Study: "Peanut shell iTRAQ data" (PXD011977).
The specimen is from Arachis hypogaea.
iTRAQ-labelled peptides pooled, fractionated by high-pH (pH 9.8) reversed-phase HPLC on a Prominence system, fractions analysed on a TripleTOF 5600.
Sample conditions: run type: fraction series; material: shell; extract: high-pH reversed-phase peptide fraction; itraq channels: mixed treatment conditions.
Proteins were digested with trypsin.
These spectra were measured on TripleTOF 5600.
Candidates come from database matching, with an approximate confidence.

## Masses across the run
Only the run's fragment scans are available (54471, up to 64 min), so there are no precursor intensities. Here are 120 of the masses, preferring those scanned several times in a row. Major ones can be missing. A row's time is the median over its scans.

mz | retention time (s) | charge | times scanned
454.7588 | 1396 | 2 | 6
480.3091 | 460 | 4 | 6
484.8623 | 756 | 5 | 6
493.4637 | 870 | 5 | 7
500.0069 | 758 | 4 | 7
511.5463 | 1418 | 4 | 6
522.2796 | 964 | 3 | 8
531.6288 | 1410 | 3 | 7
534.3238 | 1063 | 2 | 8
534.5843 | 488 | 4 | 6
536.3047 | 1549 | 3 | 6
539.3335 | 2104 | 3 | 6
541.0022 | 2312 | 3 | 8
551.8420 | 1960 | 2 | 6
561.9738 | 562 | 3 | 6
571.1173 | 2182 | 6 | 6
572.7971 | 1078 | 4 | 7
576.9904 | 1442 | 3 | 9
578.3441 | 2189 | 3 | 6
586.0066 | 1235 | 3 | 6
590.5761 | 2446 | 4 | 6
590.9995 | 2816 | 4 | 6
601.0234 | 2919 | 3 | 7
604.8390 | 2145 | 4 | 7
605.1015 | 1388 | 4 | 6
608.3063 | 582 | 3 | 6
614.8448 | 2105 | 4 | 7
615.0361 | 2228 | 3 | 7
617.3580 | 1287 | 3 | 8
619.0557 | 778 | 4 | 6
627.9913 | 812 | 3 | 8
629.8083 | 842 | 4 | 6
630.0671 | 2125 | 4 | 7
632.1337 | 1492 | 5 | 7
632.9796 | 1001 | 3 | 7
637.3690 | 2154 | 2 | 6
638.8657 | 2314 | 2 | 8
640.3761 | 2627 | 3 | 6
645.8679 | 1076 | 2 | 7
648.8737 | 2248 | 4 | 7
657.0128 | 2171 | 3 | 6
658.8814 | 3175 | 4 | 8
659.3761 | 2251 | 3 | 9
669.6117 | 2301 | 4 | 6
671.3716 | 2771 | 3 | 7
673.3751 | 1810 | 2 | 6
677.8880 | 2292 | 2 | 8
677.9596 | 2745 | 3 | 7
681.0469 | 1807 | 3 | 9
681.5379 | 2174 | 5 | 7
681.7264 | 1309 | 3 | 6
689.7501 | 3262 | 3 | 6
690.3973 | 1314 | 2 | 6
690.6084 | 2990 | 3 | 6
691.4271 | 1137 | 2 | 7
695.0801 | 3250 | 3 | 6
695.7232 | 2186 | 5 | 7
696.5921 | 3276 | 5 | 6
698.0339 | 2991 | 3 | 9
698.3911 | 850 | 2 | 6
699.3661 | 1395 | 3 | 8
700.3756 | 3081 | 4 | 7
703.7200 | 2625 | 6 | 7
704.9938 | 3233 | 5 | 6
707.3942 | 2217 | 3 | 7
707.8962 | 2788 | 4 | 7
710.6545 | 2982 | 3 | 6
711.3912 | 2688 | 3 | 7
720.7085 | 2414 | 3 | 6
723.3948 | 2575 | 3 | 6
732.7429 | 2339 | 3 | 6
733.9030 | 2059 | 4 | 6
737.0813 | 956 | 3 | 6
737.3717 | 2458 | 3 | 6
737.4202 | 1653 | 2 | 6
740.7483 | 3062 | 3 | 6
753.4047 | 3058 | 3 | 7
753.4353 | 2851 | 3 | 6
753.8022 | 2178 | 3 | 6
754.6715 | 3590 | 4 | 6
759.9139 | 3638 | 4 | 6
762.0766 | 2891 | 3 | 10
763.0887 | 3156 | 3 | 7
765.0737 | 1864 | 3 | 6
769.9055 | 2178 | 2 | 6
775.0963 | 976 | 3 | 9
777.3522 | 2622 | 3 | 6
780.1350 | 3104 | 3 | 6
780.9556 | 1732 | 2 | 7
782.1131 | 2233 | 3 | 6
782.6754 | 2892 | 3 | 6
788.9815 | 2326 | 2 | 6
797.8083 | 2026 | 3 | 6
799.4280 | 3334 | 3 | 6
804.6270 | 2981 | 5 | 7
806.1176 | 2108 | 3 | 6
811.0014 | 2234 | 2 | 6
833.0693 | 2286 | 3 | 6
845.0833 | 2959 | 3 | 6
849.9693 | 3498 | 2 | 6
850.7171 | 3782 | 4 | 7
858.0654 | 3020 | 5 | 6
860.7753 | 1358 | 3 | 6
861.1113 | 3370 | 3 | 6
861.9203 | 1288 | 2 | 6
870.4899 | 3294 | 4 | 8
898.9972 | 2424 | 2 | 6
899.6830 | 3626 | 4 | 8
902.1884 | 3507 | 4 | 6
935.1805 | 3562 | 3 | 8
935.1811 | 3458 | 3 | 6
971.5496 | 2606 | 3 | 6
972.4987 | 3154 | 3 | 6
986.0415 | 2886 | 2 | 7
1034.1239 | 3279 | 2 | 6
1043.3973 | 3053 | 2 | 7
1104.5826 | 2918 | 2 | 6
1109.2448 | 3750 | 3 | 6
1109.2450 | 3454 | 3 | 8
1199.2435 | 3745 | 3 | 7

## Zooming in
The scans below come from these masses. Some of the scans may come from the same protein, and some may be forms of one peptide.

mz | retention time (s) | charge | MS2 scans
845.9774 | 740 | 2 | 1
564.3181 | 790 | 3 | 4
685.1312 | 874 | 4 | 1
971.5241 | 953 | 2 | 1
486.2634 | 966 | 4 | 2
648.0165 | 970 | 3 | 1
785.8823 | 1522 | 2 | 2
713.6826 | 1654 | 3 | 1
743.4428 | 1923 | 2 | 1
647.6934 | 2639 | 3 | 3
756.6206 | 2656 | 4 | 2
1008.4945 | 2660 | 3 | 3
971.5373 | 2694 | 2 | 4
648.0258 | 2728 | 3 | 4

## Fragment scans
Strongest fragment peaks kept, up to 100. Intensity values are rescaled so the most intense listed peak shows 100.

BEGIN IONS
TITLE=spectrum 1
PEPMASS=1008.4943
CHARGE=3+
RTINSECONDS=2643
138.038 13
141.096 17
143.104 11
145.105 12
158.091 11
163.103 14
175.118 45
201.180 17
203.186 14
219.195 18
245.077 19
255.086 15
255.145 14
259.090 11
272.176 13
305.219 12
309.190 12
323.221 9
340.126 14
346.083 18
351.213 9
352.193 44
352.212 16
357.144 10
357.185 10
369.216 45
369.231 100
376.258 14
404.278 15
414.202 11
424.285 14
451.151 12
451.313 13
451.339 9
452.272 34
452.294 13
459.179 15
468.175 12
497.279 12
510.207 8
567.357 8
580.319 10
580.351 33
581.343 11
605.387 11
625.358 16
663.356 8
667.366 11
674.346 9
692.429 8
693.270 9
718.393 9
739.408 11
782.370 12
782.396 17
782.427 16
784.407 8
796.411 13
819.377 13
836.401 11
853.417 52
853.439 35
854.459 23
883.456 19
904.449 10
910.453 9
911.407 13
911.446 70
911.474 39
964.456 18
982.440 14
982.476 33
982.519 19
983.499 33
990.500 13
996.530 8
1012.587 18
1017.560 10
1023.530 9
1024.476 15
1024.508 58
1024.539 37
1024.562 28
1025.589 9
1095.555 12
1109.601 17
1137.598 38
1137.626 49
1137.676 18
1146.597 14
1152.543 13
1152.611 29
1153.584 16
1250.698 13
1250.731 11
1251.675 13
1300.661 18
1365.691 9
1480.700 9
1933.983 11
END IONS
Peak annotations: 175.12 is y1; 272.18 is y2; 369.23 is y3; 497.28 is y4; 796.41 is y7; 853.42 is y8; 982.48 is y9; 1095.56 is y10; 452.27 is b1; 580.35 is b2; 667.37 is b3; 782.40 is b4; 911.45 is b5; 1024.54 is b6; 1137.60 is b7; 1250.70 is b8; 158.09 is y1-NH3; 255.15 is y2-NH3; 351.21 is y3-H2O; 352.19 is y3-NH3; 836.40 is y8-NH3; 964.46 is y9-H2O; 424.29 is a1; 996.53 is a6
Proposed peptide: [iTRAQ8plex]-FQSDELLLDDDEFGLEGGNQQPPR
Chance of being right: 99%

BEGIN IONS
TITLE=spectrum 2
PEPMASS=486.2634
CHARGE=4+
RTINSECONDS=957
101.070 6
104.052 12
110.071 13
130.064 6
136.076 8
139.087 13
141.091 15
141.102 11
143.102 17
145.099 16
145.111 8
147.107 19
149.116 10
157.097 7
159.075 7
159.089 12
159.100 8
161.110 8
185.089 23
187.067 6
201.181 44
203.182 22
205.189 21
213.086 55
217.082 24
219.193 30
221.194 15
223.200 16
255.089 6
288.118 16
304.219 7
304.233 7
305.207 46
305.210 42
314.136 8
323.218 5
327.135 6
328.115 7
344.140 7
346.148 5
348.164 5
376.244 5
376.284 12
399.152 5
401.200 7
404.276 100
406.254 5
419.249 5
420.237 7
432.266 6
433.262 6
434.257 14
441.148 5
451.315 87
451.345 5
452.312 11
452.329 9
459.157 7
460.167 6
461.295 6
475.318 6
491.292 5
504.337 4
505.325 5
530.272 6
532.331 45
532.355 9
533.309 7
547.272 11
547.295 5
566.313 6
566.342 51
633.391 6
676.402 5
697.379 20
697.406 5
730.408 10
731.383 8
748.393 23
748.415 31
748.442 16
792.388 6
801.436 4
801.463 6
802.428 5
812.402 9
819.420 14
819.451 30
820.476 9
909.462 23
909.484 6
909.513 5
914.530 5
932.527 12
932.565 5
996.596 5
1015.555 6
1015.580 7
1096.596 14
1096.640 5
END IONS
Peak annotations: 451.32 is y1; 566.34 is y2; 697.38 is y3; 812.40 is y4; 909.46 is y5; 404.28 is b1; 532.33 is b2; 633.39 is b3; 748.42 is b4; 819.45 is b5; 932.53 is b6; 730.41 is b4-H2O; 731.38 is b4-NH3; 801.44 is b5-H2O; 802.43 is b5-NH3; 914.53 is b6-H2O; 1015.58 is b7-H2O; 376.28 is a1; 504.34 is a2; 288.12 is internal-TDA; 401.20 is internal-TDAL; 101.07 is immonium Q; 104.05 is immonium M; 305.21 is intact tag
Proposed peptide: [iTRAQ8plex]-VQTDALTPDMDK[iTRAQ8plex]
Chance of being right: 99%

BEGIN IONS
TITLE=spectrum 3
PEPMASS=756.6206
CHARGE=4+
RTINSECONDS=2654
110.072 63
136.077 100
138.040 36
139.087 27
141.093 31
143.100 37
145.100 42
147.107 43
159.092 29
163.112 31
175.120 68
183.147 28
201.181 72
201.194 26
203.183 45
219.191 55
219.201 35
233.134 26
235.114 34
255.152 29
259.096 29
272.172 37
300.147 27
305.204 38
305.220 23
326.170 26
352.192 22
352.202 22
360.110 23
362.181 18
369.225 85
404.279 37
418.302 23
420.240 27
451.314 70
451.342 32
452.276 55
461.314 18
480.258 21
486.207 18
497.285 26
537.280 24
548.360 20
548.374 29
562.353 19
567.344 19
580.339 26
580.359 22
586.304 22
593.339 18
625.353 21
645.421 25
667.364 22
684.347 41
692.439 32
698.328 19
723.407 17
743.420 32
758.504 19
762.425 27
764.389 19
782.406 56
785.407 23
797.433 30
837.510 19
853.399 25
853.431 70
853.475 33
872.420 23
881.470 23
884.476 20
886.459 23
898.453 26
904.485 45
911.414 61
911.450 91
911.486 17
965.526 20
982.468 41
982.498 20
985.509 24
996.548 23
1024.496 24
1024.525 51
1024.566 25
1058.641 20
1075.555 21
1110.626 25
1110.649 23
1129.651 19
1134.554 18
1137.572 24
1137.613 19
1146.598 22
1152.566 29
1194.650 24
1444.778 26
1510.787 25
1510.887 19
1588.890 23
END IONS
Same neutral mass as scan 1, in a different charge state and at about the same time. Shared peaks include that scan's b6, b7, y1, y2, y3, y4, y8 and y9.
Peak annotations: 175.12 is y1; 272.17 is y2; 369.23 is y3; 497.29 is y4; 625.35 is y5; 853.43 is y8; 982.47 is y9; 1152.57 is y11; 452.28 is b1; 580.34 is b2; 667.36 is b3; 782.41 is b4; 911.45 is b5; 1024.53 is b6; 1137.61 is b7; 352.20 is y3-NH3; 480.26 is y4-NH3; 1134.55 is y11-H2O; 764.39 is b4-H2O
Proposed peptide: [iTRAQ8plex]-FQSDELLLDDDEFGLEGGNQQPPR
Chance of being right: 99%

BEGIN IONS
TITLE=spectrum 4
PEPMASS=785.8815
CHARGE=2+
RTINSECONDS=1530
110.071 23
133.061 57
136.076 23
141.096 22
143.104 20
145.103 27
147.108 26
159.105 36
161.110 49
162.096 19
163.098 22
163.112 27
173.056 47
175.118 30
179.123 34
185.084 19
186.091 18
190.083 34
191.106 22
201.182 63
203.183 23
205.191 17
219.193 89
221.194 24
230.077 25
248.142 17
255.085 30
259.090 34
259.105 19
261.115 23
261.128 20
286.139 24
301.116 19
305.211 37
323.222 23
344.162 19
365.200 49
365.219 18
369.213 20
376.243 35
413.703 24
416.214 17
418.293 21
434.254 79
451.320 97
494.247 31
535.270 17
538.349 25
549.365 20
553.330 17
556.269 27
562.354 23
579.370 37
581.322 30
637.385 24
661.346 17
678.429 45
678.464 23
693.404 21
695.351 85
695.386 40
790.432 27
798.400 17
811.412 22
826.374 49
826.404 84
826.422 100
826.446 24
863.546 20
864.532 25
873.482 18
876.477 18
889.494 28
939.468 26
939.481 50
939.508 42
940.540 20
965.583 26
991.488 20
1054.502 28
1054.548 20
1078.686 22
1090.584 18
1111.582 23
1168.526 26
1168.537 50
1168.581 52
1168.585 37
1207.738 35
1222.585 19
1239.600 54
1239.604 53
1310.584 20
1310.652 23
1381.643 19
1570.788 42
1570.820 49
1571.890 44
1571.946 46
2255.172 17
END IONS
Peak annotations: 133.06 is y1; 190.08 is y2; 261.12 is y3; 434.25 is b1; 581.32 is b2; 826.40 is b4; 939.48 is b5; 1054.50 is b6; 1168.58 is b8; 1239.60 is b9; 1310.65 is b10; 173.06 is y2-NH3; 1222.59 is b9-NH3; 553.33 is a2; 305.21 is intact tag
Proposed peptide: [iTRAQ8plex]-EFNMIDGGAAAGN
Chance of being right: 99%

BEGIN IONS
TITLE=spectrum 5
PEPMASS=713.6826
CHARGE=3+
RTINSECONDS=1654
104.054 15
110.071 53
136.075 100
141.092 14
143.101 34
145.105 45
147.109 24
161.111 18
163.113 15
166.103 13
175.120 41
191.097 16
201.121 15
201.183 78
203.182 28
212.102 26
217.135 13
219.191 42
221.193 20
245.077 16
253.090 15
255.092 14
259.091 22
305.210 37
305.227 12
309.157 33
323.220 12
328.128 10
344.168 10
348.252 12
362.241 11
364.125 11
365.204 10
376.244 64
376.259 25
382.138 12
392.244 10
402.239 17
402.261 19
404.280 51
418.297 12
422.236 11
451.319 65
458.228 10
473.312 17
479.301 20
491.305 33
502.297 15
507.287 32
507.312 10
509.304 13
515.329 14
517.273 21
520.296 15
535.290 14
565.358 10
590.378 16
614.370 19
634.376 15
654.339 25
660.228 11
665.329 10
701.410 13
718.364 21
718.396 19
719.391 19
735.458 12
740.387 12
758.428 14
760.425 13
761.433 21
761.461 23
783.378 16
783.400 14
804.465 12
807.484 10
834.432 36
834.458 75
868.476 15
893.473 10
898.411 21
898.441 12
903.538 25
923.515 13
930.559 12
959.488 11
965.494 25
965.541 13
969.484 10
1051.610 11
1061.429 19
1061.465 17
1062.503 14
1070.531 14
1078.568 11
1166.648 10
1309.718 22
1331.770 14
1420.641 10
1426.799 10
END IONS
Peak annotations: 175.12 is y1; 402.24 is y3; 517.27 is y4; 654.34 is y5; 783.38 is y6; 898.41 is y7; 1061.47 is y8; 1420.64 is y11; 404.28 is b1; 491.31 is b2; 590.38 is b3; 834.46 is b5; 965.49 is b6; 1078.57 is b7; 473.31 is b2-H2O; 701.41 is b4-H2O; 364.13 is internal-DEH-H2O; 382.14 is internal-DEH; 104.05 is immonium M; 110.07 is immonium H; 136.08 is immonium Y
Proposed peptide: [iTRAQ8plex]-VSVEDMLYDEHDINR
Chance of being right: 99%

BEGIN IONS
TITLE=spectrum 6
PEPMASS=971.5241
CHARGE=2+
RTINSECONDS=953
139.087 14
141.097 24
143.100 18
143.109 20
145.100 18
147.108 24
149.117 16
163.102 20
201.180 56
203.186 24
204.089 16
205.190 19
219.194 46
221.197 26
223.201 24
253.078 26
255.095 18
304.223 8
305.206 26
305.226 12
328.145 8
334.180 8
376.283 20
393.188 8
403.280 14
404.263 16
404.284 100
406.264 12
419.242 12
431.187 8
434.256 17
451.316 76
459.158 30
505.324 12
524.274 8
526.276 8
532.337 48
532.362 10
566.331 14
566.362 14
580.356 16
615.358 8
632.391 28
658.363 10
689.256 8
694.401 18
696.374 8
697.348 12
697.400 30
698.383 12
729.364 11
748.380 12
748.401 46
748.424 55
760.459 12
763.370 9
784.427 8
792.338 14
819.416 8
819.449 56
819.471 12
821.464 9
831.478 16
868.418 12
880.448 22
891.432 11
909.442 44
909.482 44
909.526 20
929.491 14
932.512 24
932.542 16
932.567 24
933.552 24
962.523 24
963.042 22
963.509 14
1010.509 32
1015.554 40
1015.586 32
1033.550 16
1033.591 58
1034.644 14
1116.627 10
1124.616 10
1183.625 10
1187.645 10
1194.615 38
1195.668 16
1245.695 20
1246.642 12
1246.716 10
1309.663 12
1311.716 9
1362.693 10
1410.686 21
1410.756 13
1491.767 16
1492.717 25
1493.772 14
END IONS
The same neutral mass as scan 2, in a different charge state and at about the same time. Recurring here: that scan's b1, b2, b4, b5, b6, y1 and y5.
Peak annotations: 451.32 is y1; 909.48 is y5; 1010.51 is y6; 1194.62 is y8; 1309.66 is y9; 1410.69 is y10; 404.28 is b1; 532.34 is b2; 748.42 is b4; 819.45 is b5; 932.54 is b6; 1033.59 is b7; 697.35 is y10-NH3++; 1015.59 is b7-H2O; 376.28 is a1; 962.52 is prec-H2O++; 459.16 is internal-PDMD
Proposed peptide: [iTRAQ8plex]-VQTDALTPDMDK[iTRAQ8plex]
Chance of being right: 99%

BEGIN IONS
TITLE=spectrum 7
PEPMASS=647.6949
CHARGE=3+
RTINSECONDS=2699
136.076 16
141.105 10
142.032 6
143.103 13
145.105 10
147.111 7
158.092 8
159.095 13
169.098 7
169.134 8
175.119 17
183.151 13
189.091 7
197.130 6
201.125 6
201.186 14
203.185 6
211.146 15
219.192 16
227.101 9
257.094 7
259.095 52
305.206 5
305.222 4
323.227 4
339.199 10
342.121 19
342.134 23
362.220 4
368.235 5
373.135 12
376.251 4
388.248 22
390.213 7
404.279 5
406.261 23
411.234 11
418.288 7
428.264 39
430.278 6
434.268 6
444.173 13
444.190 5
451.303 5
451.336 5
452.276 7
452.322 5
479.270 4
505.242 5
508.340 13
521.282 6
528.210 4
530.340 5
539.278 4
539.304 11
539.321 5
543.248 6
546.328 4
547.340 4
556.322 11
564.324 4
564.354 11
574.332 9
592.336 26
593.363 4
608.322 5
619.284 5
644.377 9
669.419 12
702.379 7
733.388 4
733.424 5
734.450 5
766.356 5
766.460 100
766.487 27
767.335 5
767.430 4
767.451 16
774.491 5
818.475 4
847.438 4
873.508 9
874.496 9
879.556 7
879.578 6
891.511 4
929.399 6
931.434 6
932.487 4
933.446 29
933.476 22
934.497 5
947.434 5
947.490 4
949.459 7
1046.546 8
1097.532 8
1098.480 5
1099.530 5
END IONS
Peak annotations: 175.12 is y1; 430.28 is y4; 644.38 is y6; 452.28 is b1; 539.32 is b2; 702.38 is b3; 158.09 is y1-NH3; 136.08 is immonium Y
Proposed peptide: [iTRAQ8plex]-FSYLNGPTIVDAALR
Chance of being right: 90%

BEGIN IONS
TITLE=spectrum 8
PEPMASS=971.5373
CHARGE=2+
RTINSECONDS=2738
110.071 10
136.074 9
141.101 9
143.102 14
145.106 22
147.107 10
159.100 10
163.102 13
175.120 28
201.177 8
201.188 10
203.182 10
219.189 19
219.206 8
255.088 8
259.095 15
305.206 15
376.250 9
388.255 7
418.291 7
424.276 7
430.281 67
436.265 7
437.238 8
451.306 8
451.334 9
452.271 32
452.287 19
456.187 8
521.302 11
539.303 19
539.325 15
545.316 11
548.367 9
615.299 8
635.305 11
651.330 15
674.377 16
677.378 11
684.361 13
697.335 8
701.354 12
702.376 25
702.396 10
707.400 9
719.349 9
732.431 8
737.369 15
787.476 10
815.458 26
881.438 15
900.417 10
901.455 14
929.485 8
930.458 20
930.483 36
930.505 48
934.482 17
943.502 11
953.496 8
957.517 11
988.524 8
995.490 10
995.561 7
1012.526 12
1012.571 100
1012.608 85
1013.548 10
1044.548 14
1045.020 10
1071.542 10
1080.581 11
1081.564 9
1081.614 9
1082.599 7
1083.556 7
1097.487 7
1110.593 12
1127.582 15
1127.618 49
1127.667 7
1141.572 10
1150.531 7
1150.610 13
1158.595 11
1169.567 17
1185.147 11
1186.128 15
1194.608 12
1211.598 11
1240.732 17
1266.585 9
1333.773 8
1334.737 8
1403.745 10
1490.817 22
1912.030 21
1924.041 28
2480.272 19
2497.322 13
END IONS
Compared with scan 7, the neutral mass is about 1.00 Da heavier. Recurring here: that scan's b1, b3, y1 and y4.
Peak annotations: 175.12 is y1; 430.28 is y4; 1012.57 is y10; 1127.62 is y11; 1403.75 is y13; 452.29 is b1; 539.30 is b2; 702.38 is b3; 815.46 is b4; 930.48 is b5; 995.56 is y10-NH3; 1110.59 is y11-NH3; 737.37 is y14-NH3++; 521.30 is b2-H2O; 684.36 is b3-H2O; 674.38 is a3; 136.07 is immonium Y
Proposed peptide: [iTRAQ8plex]-FSYLN[Deamidated]GPTIVDAALR
Chance of being right: 99%

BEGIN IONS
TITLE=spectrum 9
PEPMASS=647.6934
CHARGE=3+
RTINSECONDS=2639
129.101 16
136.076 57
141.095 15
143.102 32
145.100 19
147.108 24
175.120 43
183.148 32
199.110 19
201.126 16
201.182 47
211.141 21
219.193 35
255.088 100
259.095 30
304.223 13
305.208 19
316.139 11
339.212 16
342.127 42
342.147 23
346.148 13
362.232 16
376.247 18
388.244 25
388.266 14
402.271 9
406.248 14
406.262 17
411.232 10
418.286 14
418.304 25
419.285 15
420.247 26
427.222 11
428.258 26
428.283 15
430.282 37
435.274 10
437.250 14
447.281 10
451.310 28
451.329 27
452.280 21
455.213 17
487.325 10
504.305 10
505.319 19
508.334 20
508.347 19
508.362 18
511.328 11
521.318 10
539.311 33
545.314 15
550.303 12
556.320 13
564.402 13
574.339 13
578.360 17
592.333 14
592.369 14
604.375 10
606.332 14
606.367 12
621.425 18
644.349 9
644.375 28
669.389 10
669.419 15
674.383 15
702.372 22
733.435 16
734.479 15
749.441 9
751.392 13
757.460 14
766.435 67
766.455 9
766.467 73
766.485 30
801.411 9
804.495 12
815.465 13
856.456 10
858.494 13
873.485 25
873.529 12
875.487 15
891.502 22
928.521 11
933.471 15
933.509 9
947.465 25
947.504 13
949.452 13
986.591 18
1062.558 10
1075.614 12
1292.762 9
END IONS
Same precursor as scan 7. Shared peaks include that scan's b1, b2, b3, y1, y4 and y6.
Peak annotations: 175.12 is y1; 430.28 is y4; 545.31 is y5; 644.38 is y6; 757.46 is y7; 858.49 is y8; 452.28 is b1; 539.31 is b2; 702.37 is b3; 815.47 is b4; 511.33 is a2; 674.38 is a3; 136.08 is immonium Y
Proposed peptide: [iTRAQ8plex]-FSYLNGPTIVDAALR
Chance of being right: 99%

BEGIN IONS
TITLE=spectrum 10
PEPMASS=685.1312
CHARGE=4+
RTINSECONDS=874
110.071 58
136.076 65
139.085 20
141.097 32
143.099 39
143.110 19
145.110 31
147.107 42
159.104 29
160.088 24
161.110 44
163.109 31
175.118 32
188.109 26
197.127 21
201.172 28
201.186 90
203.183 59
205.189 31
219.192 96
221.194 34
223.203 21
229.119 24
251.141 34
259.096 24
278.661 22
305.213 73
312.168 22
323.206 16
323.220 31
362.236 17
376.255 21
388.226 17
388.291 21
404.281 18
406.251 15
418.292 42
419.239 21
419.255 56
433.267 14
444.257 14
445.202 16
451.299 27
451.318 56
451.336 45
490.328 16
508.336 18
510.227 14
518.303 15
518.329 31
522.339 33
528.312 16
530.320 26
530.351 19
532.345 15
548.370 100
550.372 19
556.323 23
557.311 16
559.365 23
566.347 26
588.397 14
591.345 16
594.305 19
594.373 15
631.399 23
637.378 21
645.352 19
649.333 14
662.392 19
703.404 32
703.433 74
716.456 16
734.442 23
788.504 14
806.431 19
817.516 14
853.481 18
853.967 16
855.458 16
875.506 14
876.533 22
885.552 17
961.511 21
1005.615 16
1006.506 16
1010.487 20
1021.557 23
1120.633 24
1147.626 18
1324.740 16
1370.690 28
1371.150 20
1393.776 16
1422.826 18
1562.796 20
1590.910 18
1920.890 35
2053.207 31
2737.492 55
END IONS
Peak annotations: 451.32 is y1; 548.37 is y2; 559.37 is y4++; 1590.91 is y8; 853.48 is y9++; 961.51 is y11++; 418.29 is b1; 588.40 is b3; 703.43 is b4; 1147.63 is b8; 885.55 is b6-H2O; 110.07 is immonium H; 305.21 is intact tag
Proposed peptide: [iTRAQ8plex]-LGLDLSEDEESQHK[iTRAQ8plex]PK[iTRAQ8plex]
Chance of being right: 99%

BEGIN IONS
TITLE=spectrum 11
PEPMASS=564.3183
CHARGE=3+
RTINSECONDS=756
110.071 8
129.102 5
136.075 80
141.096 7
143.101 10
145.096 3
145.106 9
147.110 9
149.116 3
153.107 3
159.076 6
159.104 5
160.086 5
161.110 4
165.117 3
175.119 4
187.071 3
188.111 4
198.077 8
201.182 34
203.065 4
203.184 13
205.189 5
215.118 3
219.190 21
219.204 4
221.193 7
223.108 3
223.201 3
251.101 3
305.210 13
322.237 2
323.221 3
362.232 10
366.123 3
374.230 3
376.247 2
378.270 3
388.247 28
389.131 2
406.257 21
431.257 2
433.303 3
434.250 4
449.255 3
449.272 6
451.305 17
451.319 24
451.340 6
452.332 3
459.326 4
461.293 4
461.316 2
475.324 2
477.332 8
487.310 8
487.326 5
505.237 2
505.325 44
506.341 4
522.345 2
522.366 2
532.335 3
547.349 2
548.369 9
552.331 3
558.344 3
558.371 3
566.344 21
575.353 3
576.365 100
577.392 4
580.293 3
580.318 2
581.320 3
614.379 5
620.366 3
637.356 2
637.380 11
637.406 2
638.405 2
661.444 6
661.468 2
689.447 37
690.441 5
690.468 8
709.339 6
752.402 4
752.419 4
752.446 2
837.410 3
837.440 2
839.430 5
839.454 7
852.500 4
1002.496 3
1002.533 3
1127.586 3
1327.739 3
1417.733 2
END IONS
Peak annotations: 451.32 is y1; 566.34 is y2; 637.38 is y3; 752.40 is y4; 839.43 is y5; 1002.50 is y6; 406.26 is b1; 505.33 is b2; 576.37 is b3; 689.45 is b4; 852.50 is b5; 433.30 is y1-H2O; 620.37 is y3-NH3; 487.33 is b2-H2O; 558.34 is b3-H2O; 378.27 is a1; 477.33 is a2; 548.37 is a3; 159.08 is internal-DA-CO; 187.07 is internal-DA; 203.07 is internal-SD; 223.11 is internal-YS-CO; 251.10 is internal-YS; 136.08 is immonium Y; 305.21 is intact tag
Proposed peptide: [iTRAQ8plex]-TVAIYSDADK[iTRAQ8plex]
Chance of being right: 99%

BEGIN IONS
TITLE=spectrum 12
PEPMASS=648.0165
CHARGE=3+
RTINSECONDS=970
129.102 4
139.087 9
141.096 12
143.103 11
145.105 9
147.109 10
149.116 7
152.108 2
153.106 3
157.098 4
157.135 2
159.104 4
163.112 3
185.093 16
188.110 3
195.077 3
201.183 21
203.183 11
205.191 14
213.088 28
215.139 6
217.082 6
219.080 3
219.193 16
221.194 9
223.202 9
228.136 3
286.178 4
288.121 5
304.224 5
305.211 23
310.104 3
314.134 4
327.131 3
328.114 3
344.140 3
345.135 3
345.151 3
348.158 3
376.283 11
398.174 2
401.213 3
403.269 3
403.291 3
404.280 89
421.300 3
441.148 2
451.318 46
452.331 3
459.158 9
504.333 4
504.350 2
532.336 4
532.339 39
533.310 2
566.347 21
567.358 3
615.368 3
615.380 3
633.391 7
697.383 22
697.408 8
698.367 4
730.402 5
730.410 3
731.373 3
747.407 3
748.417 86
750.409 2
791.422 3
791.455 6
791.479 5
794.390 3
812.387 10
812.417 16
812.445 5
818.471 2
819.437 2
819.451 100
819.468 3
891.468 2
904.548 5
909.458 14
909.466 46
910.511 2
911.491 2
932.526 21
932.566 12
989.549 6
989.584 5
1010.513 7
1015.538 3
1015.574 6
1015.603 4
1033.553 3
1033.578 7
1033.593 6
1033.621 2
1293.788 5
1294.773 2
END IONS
The same neutral mass as scan 2, in a different charge state and at about the same time. The peaks in common include that scan's b4, b5, b6, y1, y2, y3, y4 and y5.
Peak annotations: 451.32 is y1; 566.35 is y2; 697.38 is y3; 812.42 is y4; 909.47 is y5; 1010.51 is y6; 404.28 is b1; 532.34 is b2; 633.39 is b3; 748.42 is b4; 819.45 is b5; 932.53 is b6; 1033.58 is b7; 794.39 is y4-H2O; 891.47 is y5-H2O; 615.38 is b3-H2O; 730.40 is b4-H2O; 731.37 is b4-NH3; 1015.57 is b7-H2O; 376.28 is a1; 504.35 is a2; 791.46 is a5; 185.09 is internal-PD-CO; 213.09 is internal-PD; 215.14 is internal-LT; 217.08 is internal-TD; 286.18 is internal-ALT; 288.12 is internal-TDA; 314.13 is internal-TPD; 459.16 is internal-PDMD; 305.21 is intact tag
Proposed peptide: [iTRAQ8plex]-VQTDALTPDMDK[iTRAQ8plex]
Chance of being right: 99%

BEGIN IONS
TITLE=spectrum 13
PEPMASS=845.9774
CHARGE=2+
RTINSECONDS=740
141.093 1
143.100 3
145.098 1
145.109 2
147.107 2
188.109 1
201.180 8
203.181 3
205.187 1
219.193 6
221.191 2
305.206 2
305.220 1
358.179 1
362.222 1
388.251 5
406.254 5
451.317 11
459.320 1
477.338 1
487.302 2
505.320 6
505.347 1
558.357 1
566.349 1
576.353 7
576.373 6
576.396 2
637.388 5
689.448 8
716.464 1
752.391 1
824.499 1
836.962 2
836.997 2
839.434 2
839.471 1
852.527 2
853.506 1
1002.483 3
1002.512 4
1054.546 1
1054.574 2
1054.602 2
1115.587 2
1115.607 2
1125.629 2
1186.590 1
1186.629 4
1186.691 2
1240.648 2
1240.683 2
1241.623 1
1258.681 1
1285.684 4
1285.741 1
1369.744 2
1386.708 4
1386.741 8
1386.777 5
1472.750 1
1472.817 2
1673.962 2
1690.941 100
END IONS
Same neutral mass as scan 11, at another charge and at about the same time. The peaks in common include that scan's b2, b3, b4, y1, y2, y3, y5 and y6.
Peak annotations: 451.32 is y1; 566.35 is y2; 637.39 is y3; 839.43 is y5; 1002.51 is y6; 1115.59 is y7; 1186.63 is y8; 1285.68 is y9; 406.25 is b1; 505.32 is b2; 576.37 is b3; 689.45 is b4; 852.53 is b5; 1054.57 is b7; 1125.63 is b8; 1240.65 is b9; 558.36 is b3-H2O; 477.34 is a2; 836.96 is prec-H2O++; 1690.94 is prec
Proposed peptide: [iTRAQ8plex]-TVAIYSDADK[iTRAQ8plex]
Chance of being right: 99%

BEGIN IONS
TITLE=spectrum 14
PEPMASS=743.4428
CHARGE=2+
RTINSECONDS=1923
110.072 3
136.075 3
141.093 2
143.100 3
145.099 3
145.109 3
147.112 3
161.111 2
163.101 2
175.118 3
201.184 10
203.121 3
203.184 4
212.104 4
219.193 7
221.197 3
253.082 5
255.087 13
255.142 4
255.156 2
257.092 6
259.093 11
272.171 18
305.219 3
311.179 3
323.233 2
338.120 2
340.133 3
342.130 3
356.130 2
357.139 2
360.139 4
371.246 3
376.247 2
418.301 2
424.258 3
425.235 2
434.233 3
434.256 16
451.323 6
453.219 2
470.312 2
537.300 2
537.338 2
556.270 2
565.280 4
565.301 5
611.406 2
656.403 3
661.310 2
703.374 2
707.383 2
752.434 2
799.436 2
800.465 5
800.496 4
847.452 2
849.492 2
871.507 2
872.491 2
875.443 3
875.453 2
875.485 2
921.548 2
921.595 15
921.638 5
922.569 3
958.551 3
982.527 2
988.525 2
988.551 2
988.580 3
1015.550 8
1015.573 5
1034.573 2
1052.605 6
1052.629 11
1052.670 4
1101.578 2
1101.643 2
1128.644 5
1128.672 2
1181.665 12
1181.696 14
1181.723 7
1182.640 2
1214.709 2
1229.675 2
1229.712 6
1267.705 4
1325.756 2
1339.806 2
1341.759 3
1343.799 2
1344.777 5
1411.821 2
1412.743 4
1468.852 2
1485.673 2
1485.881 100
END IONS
Peak annotations: 175.12 is y1; 272.17 is y2; 921.60 is y8; 1052.63 is y9; 434.26 is b1; 565.30 is b2; 875.45 is b5; 988.55 is b6; 1101.64 is b7; 1214.71 is b8; 255.14 is y2-NH3; 537.30 is a2; 1485.88 is prec
Proposed peptide: [iTRAQ8plex]-EMPNVLILPR
Chance of being right: 99%

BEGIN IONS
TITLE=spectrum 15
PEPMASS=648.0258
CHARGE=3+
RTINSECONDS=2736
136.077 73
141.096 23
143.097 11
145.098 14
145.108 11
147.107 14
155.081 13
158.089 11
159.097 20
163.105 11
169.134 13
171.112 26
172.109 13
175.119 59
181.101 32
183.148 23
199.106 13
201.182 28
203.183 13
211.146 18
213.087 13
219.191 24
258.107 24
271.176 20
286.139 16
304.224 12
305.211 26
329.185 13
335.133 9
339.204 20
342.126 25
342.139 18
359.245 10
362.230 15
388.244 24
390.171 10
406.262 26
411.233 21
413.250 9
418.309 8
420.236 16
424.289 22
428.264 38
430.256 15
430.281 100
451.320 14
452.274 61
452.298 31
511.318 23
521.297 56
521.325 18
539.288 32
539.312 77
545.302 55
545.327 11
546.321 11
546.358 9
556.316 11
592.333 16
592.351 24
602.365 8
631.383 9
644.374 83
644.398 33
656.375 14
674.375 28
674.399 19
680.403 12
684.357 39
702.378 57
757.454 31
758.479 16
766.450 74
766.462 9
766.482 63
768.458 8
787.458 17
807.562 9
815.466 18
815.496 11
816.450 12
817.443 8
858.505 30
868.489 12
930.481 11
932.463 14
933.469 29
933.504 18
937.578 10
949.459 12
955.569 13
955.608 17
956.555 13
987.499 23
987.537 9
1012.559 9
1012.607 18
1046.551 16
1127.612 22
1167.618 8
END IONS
The same neutral mass as scan 8, in a different charge state and at about the same time. Recurring here: that scan's b2, b3, b4, b5, y1, y4, y10 and y11.
Peak annotations: 175.12 is y1; 359.25 is y3; 430.28 is y4; 545.30 is y5; 644.37 is y6; 757.45 is y7; 858.51 is y8; 955.57 is y9; 1012.56 is y10; 1127.61 is y11; 452.27 is b1; 539.31 is b2; 702.38 is b3; 815.47 is b4; 930.48 is b5; 987.50 is b6; 271.18 is y2-NH3; 413.25 is y4-NH3; 521.30 is b2-H2O; 684.36 is b3-H2O; 1167.62 is b8-H2O; 424.29 is a1; 511.32 is a2; 674.38 is a3; 155.08 is internal-GP; 171.11 is internal-PT-CO; 199.11 is internal-PT; 258.11 is internal-DAA; 286.14 is internal-LN[Deamidated]G; 136.08 is immonium Y; 305.21 is intact tag
Proposed peptide: [iTRAQ8plex]-FSYLN[Deamidated]GPTIVDAALR
Chance of being right: 98%

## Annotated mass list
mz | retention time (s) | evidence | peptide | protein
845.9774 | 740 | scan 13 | [iTRAQ8plex]-TVAIYSDADK[iTRAQ8plex] | Methylcrotonoyl-CoA carboxylase subunit alpha (A0A445EFE9)
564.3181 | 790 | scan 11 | [iTRAQ8plex]-TVAIYSDADK[iTRAQ8plex] | Methylcrotonoyl-CoA carboxylase subunit alpha (A0A445EFE9)
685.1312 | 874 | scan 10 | [iTRAQ8plex]-LGLDLSEDEESQHK[iTRAQ8plex]PK[iTRAQ8plex] | Methylcrotonoyl-CoA carboxylase subunit alpha (A0A445EFE9)
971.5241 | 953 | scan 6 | [iTRAQ8plex]-VQTDALTPDMDK[iTRAQ8plex] | Patatin (A0A444WVN5)
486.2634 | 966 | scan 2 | [iTRAQ8plex]-VQTDALTPDMDK[iTRAQ8plex] | Patatin (A0A444WVN5)
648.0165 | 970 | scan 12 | [iTRAQ8plex]-VQTDALTPDMDK[iTRAQ8plex] | Patatin (A0A444WVN5)
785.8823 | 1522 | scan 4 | [iTRAQ8plex]-EFNMIDGGAAAGN | Patatin (A0A444WVN5)
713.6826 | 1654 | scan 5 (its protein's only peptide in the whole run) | [iTRAQ8plex]-VSVEDMLYDEHDINR | Cleavage and polyadenylation specificity factor subunit 3-I (A0A445CC43) (rests on one peptide)
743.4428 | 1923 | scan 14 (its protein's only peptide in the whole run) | [iTRAQ8plex]-EMPNVLILPR | D-isomer specific 2-hydroxyacid dehydrogenase NAD-binding domain-containing protein (A0A445DCW1) (rests on one peptide)
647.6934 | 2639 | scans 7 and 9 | [iTRAQ8plex]-FSYLNGPTIVDAALR | Methylcrotonoyl-CoA carboxylase subunit alpha (A0A445EFE9)
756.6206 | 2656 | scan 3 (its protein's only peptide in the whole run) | [iTRAQ8plex]-FQSDELLLDDDEFGLEGGNQQPPR | ER membrane protein complex subunit 10 (A0A444ZQW5) (rests on one peptide)
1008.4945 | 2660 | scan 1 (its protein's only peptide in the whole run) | [iTRAQ8plex]-FQSDELLLDDDEFGLEGGNQQPPR | ER membrane protein complex subunit 10 (A0A444ZQW5) (rests on one peptide)
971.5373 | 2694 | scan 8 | [iTRAQ8plex]-FSYLN[Deamidated]GPTIVDAALR | Methylcrotonoyl-CoA carboxylase subunit alpha (A0A445EFE9)
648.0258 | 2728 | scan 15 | [iTRAQ8plex]-FSYLN[Deamidated]GPTIVDAALR | Methylcrotonoyl-CoA carboxylase subunit alpha (A0A445EFE9)

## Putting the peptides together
- Scans 2, 4, 6 and 12: 2 peptides of Patatin (Ahy_Scaffold1g107416, A0A444WVN5). These scans cover residues 203-215 and 325-336 of its 406 residues.
- Scans 7, 8, 9, 10, 11, 13 and 15: 3 peptides of Methylcrotonoyl-CoA carboxylase subunit alpha (Ahy_A02g008765, A0A445EFE9). These scans cover residues 78-87, 108-122 and 652-667 of its 746 residues.